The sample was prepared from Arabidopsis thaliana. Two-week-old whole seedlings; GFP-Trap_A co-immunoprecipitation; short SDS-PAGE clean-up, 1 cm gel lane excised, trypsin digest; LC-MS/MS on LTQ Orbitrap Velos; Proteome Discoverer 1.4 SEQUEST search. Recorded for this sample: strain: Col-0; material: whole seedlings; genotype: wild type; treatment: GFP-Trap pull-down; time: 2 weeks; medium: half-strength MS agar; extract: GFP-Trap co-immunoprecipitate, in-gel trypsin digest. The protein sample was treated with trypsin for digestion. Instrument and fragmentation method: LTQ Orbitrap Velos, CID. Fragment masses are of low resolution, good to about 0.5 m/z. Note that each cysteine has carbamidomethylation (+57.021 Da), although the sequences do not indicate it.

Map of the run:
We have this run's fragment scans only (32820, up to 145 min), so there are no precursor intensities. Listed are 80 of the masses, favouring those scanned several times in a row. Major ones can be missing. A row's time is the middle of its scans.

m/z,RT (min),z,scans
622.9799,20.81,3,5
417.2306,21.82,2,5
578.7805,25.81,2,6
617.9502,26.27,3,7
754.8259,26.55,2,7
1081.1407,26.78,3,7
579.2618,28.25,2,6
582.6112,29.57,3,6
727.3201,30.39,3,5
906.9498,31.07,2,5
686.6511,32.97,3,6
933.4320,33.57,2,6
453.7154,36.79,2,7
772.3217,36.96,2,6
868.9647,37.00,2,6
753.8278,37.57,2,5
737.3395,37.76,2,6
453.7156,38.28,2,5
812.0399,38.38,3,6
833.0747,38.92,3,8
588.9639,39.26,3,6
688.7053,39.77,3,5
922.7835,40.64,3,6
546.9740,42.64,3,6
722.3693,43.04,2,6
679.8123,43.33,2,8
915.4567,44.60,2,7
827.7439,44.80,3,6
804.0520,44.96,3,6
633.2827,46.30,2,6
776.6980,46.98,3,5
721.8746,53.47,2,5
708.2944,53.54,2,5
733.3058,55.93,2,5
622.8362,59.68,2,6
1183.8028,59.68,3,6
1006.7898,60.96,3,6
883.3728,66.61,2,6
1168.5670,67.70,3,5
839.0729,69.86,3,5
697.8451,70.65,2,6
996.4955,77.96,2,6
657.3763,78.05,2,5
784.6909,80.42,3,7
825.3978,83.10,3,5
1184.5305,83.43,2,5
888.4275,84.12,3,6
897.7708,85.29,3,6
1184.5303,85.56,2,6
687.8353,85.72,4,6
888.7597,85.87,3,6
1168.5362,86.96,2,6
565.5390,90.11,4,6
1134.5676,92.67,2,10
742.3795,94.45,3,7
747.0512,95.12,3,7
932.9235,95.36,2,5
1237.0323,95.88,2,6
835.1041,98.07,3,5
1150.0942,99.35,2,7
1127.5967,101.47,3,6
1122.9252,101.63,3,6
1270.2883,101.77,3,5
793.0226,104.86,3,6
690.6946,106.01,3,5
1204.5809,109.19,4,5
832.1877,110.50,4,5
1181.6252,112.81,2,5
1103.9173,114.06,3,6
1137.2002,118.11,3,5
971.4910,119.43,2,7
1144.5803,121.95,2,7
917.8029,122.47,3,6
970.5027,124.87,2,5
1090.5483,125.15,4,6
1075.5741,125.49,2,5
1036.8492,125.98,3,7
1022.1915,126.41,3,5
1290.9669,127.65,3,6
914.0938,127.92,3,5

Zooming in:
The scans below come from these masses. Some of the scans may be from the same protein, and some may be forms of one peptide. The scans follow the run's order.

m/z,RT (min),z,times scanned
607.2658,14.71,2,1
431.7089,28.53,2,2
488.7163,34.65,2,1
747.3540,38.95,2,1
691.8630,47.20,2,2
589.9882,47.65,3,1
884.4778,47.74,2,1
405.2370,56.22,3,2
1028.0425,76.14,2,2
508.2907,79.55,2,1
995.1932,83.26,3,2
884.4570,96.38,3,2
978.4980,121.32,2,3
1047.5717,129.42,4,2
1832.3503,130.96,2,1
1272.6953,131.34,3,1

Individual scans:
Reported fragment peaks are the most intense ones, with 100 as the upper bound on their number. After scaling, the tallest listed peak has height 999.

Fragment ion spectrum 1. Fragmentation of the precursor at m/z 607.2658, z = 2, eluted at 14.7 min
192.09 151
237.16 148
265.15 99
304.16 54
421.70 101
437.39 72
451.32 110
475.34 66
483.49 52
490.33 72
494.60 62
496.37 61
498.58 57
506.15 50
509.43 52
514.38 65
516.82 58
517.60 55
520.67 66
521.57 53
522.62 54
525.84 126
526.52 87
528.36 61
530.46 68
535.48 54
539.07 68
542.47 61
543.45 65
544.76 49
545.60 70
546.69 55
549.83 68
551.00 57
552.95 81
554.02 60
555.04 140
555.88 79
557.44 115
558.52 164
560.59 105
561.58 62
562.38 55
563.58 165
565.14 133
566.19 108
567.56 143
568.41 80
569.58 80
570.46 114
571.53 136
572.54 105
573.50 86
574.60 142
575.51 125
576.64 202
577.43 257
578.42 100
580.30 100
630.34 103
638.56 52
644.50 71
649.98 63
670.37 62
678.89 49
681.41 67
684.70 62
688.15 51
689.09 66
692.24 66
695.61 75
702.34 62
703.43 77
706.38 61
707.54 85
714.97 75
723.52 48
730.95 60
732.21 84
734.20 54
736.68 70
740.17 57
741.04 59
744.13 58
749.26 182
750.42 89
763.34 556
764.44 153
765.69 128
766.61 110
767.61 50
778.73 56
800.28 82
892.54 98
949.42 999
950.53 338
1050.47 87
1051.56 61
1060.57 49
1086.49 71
Sequence: YTGEGESE(me)EAK
Confidence in the match: toss-up, 40%
Alternative assignments: YTGEGESEE(me)AK (toss-up, 40%); YTGEGE(me)SEEAK (long shot, 10%); another sequence or form (long shot, 10%)
Fragment ions (best match): 237.16 (a2+) | 265.15 (b2+) | 304.16 (b3-H2O+) | 451.32 (b4+) | 525.84 (y10++) | 577.43 (y5+) | 578.42 (y5+ isotope) | 763.34 (y7+) | 764.44 (y7+ isotope) | 892.54 (y8+) | 949.42 (y9+) | 950.53 (y9+ isotope) | 1050.47 (y10+) | 1051.56 (y10+ isotope)

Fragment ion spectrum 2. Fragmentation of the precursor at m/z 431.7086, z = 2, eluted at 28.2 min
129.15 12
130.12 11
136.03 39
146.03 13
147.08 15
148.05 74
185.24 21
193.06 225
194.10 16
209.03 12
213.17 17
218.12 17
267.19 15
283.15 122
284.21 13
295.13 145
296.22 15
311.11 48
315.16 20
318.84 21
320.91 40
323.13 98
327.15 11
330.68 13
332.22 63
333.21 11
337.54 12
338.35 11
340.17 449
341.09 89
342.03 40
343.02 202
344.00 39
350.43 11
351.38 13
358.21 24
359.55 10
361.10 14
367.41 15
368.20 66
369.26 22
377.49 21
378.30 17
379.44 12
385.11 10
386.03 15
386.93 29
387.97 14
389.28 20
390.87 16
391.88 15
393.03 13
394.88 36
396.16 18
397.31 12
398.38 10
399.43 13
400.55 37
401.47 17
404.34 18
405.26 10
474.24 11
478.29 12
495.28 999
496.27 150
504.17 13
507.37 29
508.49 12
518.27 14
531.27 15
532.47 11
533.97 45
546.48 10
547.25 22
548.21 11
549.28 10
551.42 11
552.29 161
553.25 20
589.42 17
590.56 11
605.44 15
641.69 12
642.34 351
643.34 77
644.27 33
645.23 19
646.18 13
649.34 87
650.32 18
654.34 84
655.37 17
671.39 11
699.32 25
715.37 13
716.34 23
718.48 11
Sequence: EVNGMNAK
Confidence in the match: toss-up, 50%
Alternative assignments: EQAAMNAK (long shot, 5%); another sequence or form (toss-up, 45%)
Fragment ions (best match): 332.22 (y3+) | 343.02 (b3+) | 699.32 (b7-NH3+)

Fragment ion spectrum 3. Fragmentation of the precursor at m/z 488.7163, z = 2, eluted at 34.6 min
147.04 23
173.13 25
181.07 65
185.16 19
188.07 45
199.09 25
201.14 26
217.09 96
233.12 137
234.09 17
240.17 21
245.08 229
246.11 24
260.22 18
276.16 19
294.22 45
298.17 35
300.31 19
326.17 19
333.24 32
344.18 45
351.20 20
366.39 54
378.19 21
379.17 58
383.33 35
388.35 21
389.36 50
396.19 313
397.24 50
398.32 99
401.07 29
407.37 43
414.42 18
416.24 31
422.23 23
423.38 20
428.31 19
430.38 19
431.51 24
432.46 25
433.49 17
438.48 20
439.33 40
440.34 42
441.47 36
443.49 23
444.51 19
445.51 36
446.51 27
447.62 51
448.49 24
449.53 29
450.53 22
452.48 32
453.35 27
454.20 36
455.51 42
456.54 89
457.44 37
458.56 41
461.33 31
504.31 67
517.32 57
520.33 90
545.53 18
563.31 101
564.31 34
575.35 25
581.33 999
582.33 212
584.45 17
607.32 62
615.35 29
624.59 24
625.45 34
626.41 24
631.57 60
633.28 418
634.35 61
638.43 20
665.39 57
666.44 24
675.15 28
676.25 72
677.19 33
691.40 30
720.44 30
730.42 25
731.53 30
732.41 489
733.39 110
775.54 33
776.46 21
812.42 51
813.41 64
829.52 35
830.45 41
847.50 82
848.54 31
Sequence: EDVNGEGEK
Confidence in the match: near certain, 99%
Fragment ions: 147.04 (y1+) | 217.09 (a2+) | 245.08 (b2+) | 276.16 (y2+) | 333.24 (y3+) | 344.18 (b3+) | 633.28 (y6+) | 634.35 (y6+ isotope) | 732.41 (y7+) | 733.39 (y7+ isotope) | 812.42 (b8-H2O+) | 847.50 (y8+) | 848.54 (y8+ isotope)

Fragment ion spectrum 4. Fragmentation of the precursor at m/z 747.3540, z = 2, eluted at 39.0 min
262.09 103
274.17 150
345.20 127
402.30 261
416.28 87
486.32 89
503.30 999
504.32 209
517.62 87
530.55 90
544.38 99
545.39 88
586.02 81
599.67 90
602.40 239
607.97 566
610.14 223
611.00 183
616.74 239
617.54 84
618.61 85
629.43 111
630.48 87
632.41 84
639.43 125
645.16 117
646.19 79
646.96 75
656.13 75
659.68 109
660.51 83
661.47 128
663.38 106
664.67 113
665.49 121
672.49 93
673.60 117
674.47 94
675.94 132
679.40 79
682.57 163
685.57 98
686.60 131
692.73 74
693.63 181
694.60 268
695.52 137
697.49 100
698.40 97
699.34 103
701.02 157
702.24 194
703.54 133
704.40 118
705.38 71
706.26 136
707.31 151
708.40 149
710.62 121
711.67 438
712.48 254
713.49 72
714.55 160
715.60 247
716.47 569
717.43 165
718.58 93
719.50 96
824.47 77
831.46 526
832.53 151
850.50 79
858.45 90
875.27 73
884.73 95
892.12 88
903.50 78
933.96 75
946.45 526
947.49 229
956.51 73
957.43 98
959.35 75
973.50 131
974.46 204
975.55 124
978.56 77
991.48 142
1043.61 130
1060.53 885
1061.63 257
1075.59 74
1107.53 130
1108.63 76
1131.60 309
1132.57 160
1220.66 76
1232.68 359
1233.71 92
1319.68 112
Sequence: no reliable match

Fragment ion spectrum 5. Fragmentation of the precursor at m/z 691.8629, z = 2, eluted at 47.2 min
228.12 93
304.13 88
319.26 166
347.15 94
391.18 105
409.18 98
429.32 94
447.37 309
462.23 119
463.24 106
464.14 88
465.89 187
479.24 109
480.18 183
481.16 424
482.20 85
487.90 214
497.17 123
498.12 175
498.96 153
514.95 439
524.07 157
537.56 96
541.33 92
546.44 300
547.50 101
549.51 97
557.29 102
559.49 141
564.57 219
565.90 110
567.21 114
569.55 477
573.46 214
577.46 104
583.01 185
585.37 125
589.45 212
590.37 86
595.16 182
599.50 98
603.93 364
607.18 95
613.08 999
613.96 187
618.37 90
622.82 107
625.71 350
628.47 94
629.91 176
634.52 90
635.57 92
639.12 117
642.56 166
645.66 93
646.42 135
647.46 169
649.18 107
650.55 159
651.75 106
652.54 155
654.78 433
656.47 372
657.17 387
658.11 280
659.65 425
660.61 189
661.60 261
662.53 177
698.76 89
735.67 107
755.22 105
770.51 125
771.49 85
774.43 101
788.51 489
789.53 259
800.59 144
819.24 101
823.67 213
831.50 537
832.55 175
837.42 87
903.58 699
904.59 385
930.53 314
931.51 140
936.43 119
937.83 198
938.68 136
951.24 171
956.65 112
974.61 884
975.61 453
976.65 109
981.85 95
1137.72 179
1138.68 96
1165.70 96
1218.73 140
Sequence: ASSYADELVKTAK
Confidence in the match: near certain, 99%
Fragment ions: 228.12 (b3-H2O+) | 319.26 (y3+) | 391.18 (b4-H2O+) | 409.18 (b4+) | 429.32 (y4-H2O+) | 447.37 (y4+) | 462.23 (b5-H2O+) | 480.18 (b5+) | 487.90 (y9++) | 546.44 (y5+) | 547.50 (y5+ isotope) | 569.55 (y10++) | 613.08 (y11++) | 656.47 (y12++) | 659.65 (y6+) | 660.61 (y6+ isotope) | 770.51 (y7-H2O+) | 788.51 (y7+) | 789.53 (y7+ isotope) | 837.42 (b8+) | 903.58 (y8+) | 904.59 (y8+ isotope) | 936.43 (b9+) | 974.61 (y9+) | 975.61 (y9+ isotope) | 1137.72 (y10+) | 1138.68 (y10+ isotope) | 1165.70 (b11+)

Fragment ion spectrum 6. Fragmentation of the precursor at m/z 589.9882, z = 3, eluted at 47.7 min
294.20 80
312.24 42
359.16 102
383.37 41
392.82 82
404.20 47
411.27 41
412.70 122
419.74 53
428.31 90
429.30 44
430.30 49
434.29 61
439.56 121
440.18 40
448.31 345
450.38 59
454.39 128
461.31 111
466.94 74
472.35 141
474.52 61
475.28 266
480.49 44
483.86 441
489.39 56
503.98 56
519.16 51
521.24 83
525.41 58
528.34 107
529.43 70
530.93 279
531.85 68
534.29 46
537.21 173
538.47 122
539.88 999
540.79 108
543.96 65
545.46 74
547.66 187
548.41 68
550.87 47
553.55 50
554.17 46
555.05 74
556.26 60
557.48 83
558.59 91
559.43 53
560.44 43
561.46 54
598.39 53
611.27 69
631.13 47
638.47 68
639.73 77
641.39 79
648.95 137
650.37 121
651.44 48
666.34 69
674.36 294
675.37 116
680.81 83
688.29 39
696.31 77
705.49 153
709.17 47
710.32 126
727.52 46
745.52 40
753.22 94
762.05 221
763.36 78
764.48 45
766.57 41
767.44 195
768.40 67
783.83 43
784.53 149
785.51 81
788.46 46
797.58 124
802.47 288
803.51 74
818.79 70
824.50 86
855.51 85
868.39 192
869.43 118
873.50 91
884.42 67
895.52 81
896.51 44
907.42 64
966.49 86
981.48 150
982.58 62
Sequence: GGRPENVNAAQTTLLAR
Confidence in the match: near certain, 99%
Fragment ions: 359.16 (y3+) | 412.70 (b8++) | 448.31 (b9++) | 454.39 (y4-H2O+) | 472.35 (y4+) | 483.86 (b10++) | 547.66 (b11++) | 611.27 (b6+) | 648.95 (b13++) | 674.36 (y6+) | 675.37 (y6+ isotope) | 705.49 (b14++) | 710.32 (b7+) | 762.05 (b15++) | 784.53 (y7-H2O+) | 785.51 (y7-H2O+ isotope) | 797.58 (b16++) | 802.47 (y7+) | 803.51 (y7+ isotope) | 824.50 (b8+) | 873.50 (y8+) | 895.52 (b9+) | 896.51 (b9+ isotope) | 966.49 (b10+)

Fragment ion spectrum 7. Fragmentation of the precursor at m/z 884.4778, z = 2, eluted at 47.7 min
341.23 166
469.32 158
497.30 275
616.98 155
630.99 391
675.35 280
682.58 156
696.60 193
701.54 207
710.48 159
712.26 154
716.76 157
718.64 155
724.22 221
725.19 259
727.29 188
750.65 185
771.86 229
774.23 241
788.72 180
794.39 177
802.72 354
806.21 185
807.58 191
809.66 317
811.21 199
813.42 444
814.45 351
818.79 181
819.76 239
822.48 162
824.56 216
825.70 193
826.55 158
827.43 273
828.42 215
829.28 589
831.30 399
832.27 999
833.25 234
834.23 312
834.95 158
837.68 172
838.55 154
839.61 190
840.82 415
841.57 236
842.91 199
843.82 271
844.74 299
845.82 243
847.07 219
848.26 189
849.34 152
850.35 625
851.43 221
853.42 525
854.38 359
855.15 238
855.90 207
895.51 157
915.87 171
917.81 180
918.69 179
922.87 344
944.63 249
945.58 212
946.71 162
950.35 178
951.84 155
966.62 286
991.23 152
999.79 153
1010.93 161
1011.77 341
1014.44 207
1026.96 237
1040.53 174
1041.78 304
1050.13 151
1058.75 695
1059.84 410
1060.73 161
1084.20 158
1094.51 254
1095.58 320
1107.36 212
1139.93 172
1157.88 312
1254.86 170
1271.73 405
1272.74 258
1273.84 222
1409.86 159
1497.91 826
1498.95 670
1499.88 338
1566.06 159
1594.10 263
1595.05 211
Same neutral mass as scan 6, at another charge and at about the same time. Recurring here: that scan's b7+, b8+, b9+, b10+ and y7+.
Sequence: GGRPENVNAAQTTLLAR
Confidence in the match: near certain, 99%
Fragment ions: 469.32 (a5+) | 497.30 (b5+) | 682.58 (a7+) | 710.48 (b7+) | 802.72 (y7+) | 807.58 (b8-NH3+) | 824.56 (b8+) | 895.51 (b9+) | 944.63 (y9+) | 966.62 (b10+) | 1058.75 (y10+) | 1059.84 (y10+ isotope) | 1094.51 (b11+) | 1157.88 (y11+) | 1254.86 (y12-NH3+) | 1271.73 (y12+) | 1272.74 (y12+ isotope) | 1409.86 (b14+) | 1497.91 (y14+) | 1498.95 (y14+ isotope) | 1594.10 (b16+) | 1595.05 (b16+ isotope)

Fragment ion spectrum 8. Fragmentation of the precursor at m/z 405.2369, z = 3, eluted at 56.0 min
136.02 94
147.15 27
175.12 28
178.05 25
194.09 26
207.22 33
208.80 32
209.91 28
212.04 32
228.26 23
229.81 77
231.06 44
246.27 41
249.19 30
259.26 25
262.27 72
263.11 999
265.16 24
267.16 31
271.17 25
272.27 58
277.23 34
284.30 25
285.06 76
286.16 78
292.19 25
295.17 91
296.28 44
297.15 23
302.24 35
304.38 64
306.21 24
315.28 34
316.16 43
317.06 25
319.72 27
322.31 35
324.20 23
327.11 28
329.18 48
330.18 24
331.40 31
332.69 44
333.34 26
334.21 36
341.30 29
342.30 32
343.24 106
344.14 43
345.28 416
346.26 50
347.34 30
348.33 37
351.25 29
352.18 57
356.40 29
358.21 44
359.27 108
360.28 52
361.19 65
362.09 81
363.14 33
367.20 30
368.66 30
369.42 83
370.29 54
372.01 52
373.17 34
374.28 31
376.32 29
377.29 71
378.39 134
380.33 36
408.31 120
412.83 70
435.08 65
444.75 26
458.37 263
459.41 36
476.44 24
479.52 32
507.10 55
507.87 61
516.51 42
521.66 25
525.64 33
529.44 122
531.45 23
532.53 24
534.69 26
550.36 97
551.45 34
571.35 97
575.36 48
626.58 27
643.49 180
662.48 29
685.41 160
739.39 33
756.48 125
Sequence: FQTPPNAVLVK
Confidence in the match: near certain, 98%
Fragment ions: 147.15 (y1+) | 246.27 (y2+) | 343.24 (b6++) | 359.27 (y3+ or b3-H2O+) | 377.29 (b3+) | 458.37 (y4+) | 459.41 (y4+ isotope) | 529.44 (y5+) | 571.35 (b5+) | 643.49 (y6+) | 685.41 (b6+) | 756.48 (b7+)

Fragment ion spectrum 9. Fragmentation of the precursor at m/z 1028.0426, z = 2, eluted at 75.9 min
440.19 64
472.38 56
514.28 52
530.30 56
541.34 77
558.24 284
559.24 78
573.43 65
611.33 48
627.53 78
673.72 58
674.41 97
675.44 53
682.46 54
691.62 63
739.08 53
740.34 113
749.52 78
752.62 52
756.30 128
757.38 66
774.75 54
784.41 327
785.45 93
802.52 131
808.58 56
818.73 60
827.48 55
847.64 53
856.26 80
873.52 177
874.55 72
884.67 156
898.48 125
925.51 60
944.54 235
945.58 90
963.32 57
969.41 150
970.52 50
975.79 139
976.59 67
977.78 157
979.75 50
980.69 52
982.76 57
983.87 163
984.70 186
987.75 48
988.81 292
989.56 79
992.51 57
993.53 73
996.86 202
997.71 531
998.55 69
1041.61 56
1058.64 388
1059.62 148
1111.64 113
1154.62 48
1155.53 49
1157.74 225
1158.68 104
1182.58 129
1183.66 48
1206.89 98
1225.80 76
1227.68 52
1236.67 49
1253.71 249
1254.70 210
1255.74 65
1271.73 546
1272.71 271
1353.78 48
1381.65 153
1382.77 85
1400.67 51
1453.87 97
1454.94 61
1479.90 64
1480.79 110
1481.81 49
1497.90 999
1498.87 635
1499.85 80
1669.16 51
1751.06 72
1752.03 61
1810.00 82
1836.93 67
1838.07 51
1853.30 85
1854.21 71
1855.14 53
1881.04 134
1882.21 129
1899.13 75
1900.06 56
Relative to scan 6, this peptide measures about 287.13 Da heavier. Recurring here: that scan's y4+, y6+, y7+ and y8+. Moved by the same mass: that scan's b6+ to 898.48 (b8+ here), b7+ to 997.71 (b9+ here), b8+ to 1111.64 (b10+ here), b9+ to 1182.58 (b11+ here).
Sequence: TWGGRPENVNAAQTTLLAR
Confidence in the match: near certain, 99%
Fragment ions: 472.38 (y4+) | 530.30 (a5+) | 541.34 (b5-NH3+) | 558.24 (b5+) | 559.24 (b5+ isotope) | 573.43 (y5+) | 674.41 (y6+) | 675.44 (y6+ isotope) | 749.52 (y14++) | 784.41 (b7+) | 802.52 (y7+) | 827.48 (y15++) | 856.26 (y16++) | 873.52 (y8+) | 874.55 (y8+ isotope) | 884.67 (y17++) | 898.48 (b8+) | 944.54 (y9+) | 945.58 (y9+ isotope) | 977.78 (y18++) | 997.71 (b9+) | 998.55 (b9+ isotope) | 1041.61 (y10-NH3+) | 1058.64 (y10+) | 1059.62 (y10+ isotope) | 1111.64 (b10+) | 1154.62 (a11+) | 1157.74 (y11+) | 1158.68 (y11+ isotope) | 1182.58 (b11+) | 1183.66 (b11+ isotope) | 1236.67 (b12-NH3+) | 1253.71 (b12+ or y12-H2O+) | 1271.73 (y12+) | 1272.71 (y12+ isotope) | 1353.78 (a13+) | 1381.65 (b13+) | 1479.90 (y14-H2O+) | 1480.79 (y14-NH3+) | 1481.81 (y14-NH3+ isotope) | 1497.90 (y14+) | 1498.87 (y14+ isotope) | 1810.00 (b17+) | 1881.04 (b18+) | 1882.21 (b18+ isotope)

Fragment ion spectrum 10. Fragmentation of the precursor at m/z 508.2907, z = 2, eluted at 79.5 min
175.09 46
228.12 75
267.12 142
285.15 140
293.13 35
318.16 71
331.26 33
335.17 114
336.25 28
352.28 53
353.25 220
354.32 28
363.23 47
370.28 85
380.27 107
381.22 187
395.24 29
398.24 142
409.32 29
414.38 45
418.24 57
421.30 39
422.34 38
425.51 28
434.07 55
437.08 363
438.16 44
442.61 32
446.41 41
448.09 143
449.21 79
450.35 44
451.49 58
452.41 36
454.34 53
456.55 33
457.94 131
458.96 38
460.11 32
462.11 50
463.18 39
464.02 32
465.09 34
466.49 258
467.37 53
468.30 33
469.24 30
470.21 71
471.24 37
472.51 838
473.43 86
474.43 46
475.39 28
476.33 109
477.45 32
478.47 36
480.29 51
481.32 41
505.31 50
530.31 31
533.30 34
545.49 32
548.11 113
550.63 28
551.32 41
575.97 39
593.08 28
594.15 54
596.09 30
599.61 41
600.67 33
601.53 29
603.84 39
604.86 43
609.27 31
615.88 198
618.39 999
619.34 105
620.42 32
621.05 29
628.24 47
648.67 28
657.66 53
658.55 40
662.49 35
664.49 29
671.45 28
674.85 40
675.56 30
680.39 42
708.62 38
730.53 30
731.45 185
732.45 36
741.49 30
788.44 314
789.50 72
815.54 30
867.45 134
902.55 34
Sequence: LNGLLGLCR
Confidence in the match: near certain, 99%
Fragment ions: 175.09 (y1+) | 228.12 (b2+) | 267.12 (b3-H2O+) | 285.15 (b3+) | 318.16 (y2-NH3+) | 335.17 (y2+) | 370.28 (a4+) | 380.27 (b4-H2O+) | 381.22 (b4-NH3+) | 398.24 (b4+) | 448.09 (y3+) | 505.31 (y4+) | 551.32 (b6-NH3+) | 618.39 (y5+) | 619.34 (y5+ isotope) | 731.45 (y6+) | 732.45 (y6+ isotope) | 788.44 (y7+) | 789.50 (y7+ isotope) | 902.55 (y8+)

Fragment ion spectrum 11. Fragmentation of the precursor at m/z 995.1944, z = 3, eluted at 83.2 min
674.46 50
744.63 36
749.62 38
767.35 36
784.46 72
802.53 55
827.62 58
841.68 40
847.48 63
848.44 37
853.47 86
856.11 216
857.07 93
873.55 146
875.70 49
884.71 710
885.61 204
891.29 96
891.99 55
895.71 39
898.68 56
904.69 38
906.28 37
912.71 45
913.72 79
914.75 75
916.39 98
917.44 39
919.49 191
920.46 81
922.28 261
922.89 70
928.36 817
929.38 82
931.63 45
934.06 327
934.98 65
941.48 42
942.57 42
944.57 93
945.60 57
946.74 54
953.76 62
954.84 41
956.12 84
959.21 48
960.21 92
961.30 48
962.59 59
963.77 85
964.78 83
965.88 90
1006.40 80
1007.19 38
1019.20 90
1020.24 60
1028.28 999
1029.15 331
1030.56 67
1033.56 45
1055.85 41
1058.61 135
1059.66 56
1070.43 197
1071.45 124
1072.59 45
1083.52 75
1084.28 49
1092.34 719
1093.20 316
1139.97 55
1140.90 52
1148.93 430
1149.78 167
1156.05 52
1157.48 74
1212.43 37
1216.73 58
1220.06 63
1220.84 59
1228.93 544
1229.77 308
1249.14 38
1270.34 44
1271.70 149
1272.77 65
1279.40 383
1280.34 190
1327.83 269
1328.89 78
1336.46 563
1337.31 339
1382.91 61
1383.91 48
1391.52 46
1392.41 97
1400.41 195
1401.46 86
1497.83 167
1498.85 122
Compared with scan 9, this peptide measures about 928.49 Da heavier. The peaks in common include scan 9's y8+, y9+, y10+, y12+, y14+, y15++, y16++ and y17++.
Sequence: ALQNTCLKTWGGRPENVNAAQTTLLAR
Confidence in the match: near certain, 99%
Fragment ions: 674.46 (y6+) | 802.53 (y7+) | 827.62 (y15++) | 853.47 (y23+++) | 856.11 (y16++) | 873.55 (y8+) | 884.71 (y17++) | 891.29 (y24+++) | 934.06 (y25+++) | 944.57 (y9+) | 945.60 (y9+ isotope) | 963.77 (b17++) | 1019.20 (y19-H2O++) | 1028.28 (y19++) | 1030.56 (b9+) | 1058.61 (y10+) | 1059.66 (y10+ isotope) | 1092.34 (y20++) | 1148.93 (y21++) | 1216.73 (b10+) | 1228.93 (y22++) | 1271.70 (y12+) | 1272.77 (y12+ isotope) | 1279.40 (y23++) | 1336.46 (y24++) | 1400.41 (y25++) | 1497.83 (y14+) | 1498.85 (y14+ isotope)

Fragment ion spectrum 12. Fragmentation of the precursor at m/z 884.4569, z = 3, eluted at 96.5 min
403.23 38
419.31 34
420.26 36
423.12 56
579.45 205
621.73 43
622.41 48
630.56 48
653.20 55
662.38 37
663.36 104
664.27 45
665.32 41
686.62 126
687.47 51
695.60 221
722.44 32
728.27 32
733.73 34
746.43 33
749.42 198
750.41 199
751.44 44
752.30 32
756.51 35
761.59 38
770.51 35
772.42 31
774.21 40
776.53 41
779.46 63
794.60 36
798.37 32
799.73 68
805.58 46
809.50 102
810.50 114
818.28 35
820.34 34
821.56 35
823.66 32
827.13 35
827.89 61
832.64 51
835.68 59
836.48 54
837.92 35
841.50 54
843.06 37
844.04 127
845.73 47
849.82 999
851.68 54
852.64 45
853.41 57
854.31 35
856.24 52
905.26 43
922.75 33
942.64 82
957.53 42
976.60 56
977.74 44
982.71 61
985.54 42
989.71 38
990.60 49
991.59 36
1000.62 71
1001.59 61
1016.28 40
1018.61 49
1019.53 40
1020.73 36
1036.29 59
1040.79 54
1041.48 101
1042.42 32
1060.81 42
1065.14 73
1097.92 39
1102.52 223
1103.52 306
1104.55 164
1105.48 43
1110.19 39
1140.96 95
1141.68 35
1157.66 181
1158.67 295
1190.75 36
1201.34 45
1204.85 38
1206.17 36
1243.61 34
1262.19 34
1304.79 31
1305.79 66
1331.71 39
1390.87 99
Sequence: unassigned

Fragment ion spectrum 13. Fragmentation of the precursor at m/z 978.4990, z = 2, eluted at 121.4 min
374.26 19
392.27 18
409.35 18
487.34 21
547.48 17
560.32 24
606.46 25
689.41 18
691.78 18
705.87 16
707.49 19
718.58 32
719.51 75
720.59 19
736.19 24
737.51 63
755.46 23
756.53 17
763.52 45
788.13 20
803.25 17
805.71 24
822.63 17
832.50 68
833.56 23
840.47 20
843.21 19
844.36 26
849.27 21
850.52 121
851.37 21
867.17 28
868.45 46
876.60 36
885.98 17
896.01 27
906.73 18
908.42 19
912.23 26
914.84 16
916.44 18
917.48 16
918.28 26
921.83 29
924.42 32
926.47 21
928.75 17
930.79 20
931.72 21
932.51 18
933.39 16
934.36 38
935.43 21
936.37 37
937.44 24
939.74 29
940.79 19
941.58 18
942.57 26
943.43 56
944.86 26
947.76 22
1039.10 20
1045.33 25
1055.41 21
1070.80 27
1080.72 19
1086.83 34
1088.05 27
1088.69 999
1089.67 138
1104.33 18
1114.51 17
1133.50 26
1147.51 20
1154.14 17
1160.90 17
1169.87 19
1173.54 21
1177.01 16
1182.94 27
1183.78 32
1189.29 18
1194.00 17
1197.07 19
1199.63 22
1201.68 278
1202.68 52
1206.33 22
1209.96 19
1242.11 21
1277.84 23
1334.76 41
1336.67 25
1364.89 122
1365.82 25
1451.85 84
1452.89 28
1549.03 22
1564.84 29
Sequence: FE(me)TLSYLPDLTDSELAK
Confidence in the match: very likely, 85%
Alternative assignments: another sequence or form (long shot, 15%)
Fragment ions: 487.34 (b4-H2O+) | 737.51 (b6-H2O+) | 755.46 (b6+) | 763.52 (y7+) | 840.47 (a7+) | 850.52 (b7-H2O+) | 851.37 (b7-H2O+ isotope) | 868.45 (b7+) | 876.60 (y8+) | 1088.69 (y10+) | 1089.67 (y10+ isotope) | 1183.78 (y11-H2O+) | 1201.68 (y11+) | 1202.68 (y11+ isotope) | 1364.89 (y12+) | 1365.82 (y12+ isotope) | 1451.85 (y13+) | 1452.89 (y13+ isotope) | 1564.84 (y14+)

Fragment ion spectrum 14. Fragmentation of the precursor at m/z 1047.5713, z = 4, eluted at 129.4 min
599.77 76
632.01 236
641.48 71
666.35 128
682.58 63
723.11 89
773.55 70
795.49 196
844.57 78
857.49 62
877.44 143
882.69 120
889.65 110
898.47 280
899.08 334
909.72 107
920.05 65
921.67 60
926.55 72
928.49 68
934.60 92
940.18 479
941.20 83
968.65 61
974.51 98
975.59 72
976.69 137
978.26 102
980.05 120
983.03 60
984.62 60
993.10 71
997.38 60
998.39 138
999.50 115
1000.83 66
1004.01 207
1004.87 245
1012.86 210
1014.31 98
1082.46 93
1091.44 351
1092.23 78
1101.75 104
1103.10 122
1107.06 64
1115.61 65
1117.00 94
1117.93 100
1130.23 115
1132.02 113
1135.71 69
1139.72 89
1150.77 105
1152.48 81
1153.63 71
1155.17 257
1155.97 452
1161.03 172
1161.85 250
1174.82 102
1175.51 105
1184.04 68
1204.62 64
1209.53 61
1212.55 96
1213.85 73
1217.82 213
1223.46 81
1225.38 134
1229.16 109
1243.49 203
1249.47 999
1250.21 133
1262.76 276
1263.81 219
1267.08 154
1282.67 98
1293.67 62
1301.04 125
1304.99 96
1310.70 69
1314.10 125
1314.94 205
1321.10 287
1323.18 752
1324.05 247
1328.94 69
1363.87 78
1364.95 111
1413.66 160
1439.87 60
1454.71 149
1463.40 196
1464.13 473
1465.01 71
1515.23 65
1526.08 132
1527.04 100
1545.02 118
Sequence: EVDVPVVGGHAGVTILPLLSQVKPPSSFTPQEIEYLTNR
Confidence in the match: very likely, 90%
Fragment ions: 632.01 (y10++) | 666.35 (y5+) | 682.58 (y11++) | 795.49 (y6+ or b8+) | 940.18 (y16++) | 1091.44 (b22++) | 1117.93 (y19++) | 1132.02 (y31+++ or b33+++) | 1155.17 (b23++) | 1161.03 (y20++) | 1217.82 (y21++) | 1249.47 (y35+++) | 1262.76 (y10+) | 1263.81 (y10+ isotope) | 1323.18 (y23++) | 1363.87 (y11+) | 1463.40 (b29++)

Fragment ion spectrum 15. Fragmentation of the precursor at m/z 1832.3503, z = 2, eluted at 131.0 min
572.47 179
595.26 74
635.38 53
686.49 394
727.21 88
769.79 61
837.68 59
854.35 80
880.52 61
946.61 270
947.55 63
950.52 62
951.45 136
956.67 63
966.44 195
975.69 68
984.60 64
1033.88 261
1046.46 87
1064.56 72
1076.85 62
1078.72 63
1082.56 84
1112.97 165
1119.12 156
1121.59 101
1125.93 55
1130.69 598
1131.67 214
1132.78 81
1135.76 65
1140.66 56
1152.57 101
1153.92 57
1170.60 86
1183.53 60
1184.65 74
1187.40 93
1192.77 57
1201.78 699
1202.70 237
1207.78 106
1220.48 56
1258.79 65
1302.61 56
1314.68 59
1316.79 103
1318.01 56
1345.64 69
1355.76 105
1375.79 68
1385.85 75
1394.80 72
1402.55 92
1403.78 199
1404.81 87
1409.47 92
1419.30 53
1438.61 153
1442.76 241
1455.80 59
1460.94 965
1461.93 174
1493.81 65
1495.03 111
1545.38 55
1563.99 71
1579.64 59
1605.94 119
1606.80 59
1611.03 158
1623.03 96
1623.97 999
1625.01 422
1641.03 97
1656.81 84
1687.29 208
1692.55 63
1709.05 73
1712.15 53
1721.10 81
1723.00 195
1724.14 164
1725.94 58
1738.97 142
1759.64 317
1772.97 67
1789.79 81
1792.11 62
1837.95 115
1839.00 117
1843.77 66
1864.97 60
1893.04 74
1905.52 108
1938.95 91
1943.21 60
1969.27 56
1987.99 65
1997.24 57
Sequence: SVYFDLEDLGNTTGQWDVYGSDAPSPYNPLQSK
Confidence in the match: near certain, 99%
Fragment ions: 572.47 (y5+) | 686.49 (y6+) | 946.61 (y8+) | 947.55 (y8+ isotope) | 951.45 (b8-H2O+) | 1064.56 (b9-H2O+) | 1076.85 (y19++) | 1082.56 (b9+) | 1121.59 (b10-H2O+) | 1130.69 (y10+) | 1131.67 (y10+ isotope) | 1184.65 (y11-NH3+) | 1201.78 (y11+) | 1202.70 (y11+ isotope) | 1316.79 (y12+) | 1385.85 (y13-H2O+) | 1403.78 (y13+) | 1404.81 (y13+ isotope) | 1442.76 (y14-H2O+) | 1455.80 (b13+) | 1460.94 (y14+) | 1461.93 (y14+ isotope) | 1605.94 (y15-H2O+) | 1623.97 (y15+) | 1625.01 (y15+ isotope) | 1641.03 (b15+) | 1723.00 (y16+) | 1724.14 (y16+ isotope) | 1837.95 (y17+) | 1839.00 (y17+ isotope)

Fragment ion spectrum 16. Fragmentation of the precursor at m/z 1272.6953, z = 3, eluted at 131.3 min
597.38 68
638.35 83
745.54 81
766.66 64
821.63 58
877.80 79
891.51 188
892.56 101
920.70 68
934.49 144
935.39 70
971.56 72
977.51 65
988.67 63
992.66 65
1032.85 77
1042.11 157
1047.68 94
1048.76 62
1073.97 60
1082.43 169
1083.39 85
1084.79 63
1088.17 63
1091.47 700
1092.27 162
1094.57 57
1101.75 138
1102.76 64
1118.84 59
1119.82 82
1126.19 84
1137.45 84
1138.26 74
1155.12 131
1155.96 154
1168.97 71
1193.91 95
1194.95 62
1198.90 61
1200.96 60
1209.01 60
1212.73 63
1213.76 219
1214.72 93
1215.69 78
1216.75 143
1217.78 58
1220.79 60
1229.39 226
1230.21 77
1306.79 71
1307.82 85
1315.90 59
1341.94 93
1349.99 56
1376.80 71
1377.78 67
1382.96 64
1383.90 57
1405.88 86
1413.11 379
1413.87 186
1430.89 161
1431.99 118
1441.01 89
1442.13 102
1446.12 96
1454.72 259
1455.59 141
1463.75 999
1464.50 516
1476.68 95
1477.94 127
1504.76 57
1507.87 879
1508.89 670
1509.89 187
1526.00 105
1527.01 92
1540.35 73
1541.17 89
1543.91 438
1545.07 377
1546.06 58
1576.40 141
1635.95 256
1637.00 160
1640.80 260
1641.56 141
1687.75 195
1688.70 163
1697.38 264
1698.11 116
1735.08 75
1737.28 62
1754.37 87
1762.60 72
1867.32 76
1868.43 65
Compared with scan 14, the neutral mass is about 371.19 Da lighter. Shared peaks include scan 14's b22++, b23++ and b29++. Shifted by that mass, divided by the ion's charge: that scan's y10+ to 891.51 (y7+ here), y11+ to 992.66 (y8+ here), y23++ to 1137.45 (y20++ here).
Sequence: EVDVPVVGGHAGVTILPLLSQVKPPSSFTPQEIEYL
Confidence in the match: very likely, 90%
Fragment ions: 877.80 (b18++) | 891.51 (y7+) | 892.56 (y7+ isotope) | 934.49 (b19++) | 971.56 (b10-H2O+) | 992.66 (y8+) | 1082.43 (b22-H2O++) | 1091.47 (b22++) | 1137.45 (y20++) | 1155.12 (b23++) | 1193.91 (y21++) | 1216.75 (b13+) | 1217.78 (b13+ isotope) | 1413.11 (b28++) | 1430.89 (b15+) | 1431.99 (b15+ isotope) | 1463.75 (b29++) | 1507.87 (y13+) | 1508.89 (y13+ isotope) | 1526.00 (b16-H2O+) | 1527.01 (b16-H2O+ isotope) | 1543.91 (b16+) | 1545.07 (b16+ isotope) | 1635.95 (y14+) | 1637.00 (y14+ isotope) | 1687.75 (y32++) | 1697.38 (b33++) | 1735.08 (y15+) | 1737.28 (y33++)

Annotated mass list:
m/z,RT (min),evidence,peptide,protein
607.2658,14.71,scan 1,YTGEGESE(me)EAK (site uncertain),FBA2 (or a close relative)
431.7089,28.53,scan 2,EVNGMNAK (uncertain),-
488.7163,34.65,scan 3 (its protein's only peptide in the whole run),EDVNGEGEK,Uncharacterized protein (A0A5S9X1G7) (rests on one peptide)
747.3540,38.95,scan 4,unlabelled,-
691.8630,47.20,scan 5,ASSYADELVKTAK,FBA2
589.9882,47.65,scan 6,GGRPENVNAAQTTLLAR,FBA2
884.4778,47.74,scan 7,GGRPENVNAAQTTLLAR,FBA2
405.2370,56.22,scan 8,FQTPPNAVLVK,"Protein CHAPERONE-LIKE PROTEIN OF POR1, chloroplastic (A0A5S9XJR6)"
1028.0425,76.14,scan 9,TWGGRPENVNAAQTTLLAR,FBA2
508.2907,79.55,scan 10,LNGLLGLCR,Bifunctional inhibitor/lipid-transfer protein/seed storage 2S albumin superfamily protein (A8MQX6)
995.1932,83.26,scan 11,ALQNTCLKTWGGRPENVNAAQTTLLAR,FBA2
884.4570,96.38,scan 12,unlabelled,-
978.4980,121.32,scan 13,FE(me)TLSYLPDLTDSELAK,RBCS-1A
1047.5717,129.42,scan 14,EVDVPVVGGHAGVTILPLLSQVKPPSSFTPQEIEYLTNR,PMDH2
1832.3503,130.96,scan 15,SVYFDLEDLGNTTGQWDVYGSDAPSPYNPLQSK,PSAH2 (or a close relative)
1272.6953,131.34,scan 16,EVDVPVVGGHAGVTILPLLSQVKPPSSFTPQEIEYL,PMDH2

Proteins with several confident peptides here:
- Scans 1, 5, 6, 7, 9 and 11: 5 peptides of Fructose-bisphosphate aldolase 2, chloroplastic (FBA2, Q944G9). These scans cover residues 48-60, 340-366 and 378-388 of its 398 residues. 1 of the peptides could also come from a close relative.
- Scans 14 and 16: 2 peptides of Malate dehydrogenase 2, peroxisomal (PMDH2, Q9ZP05). These scans cover residues 209-247 of its 354 residues.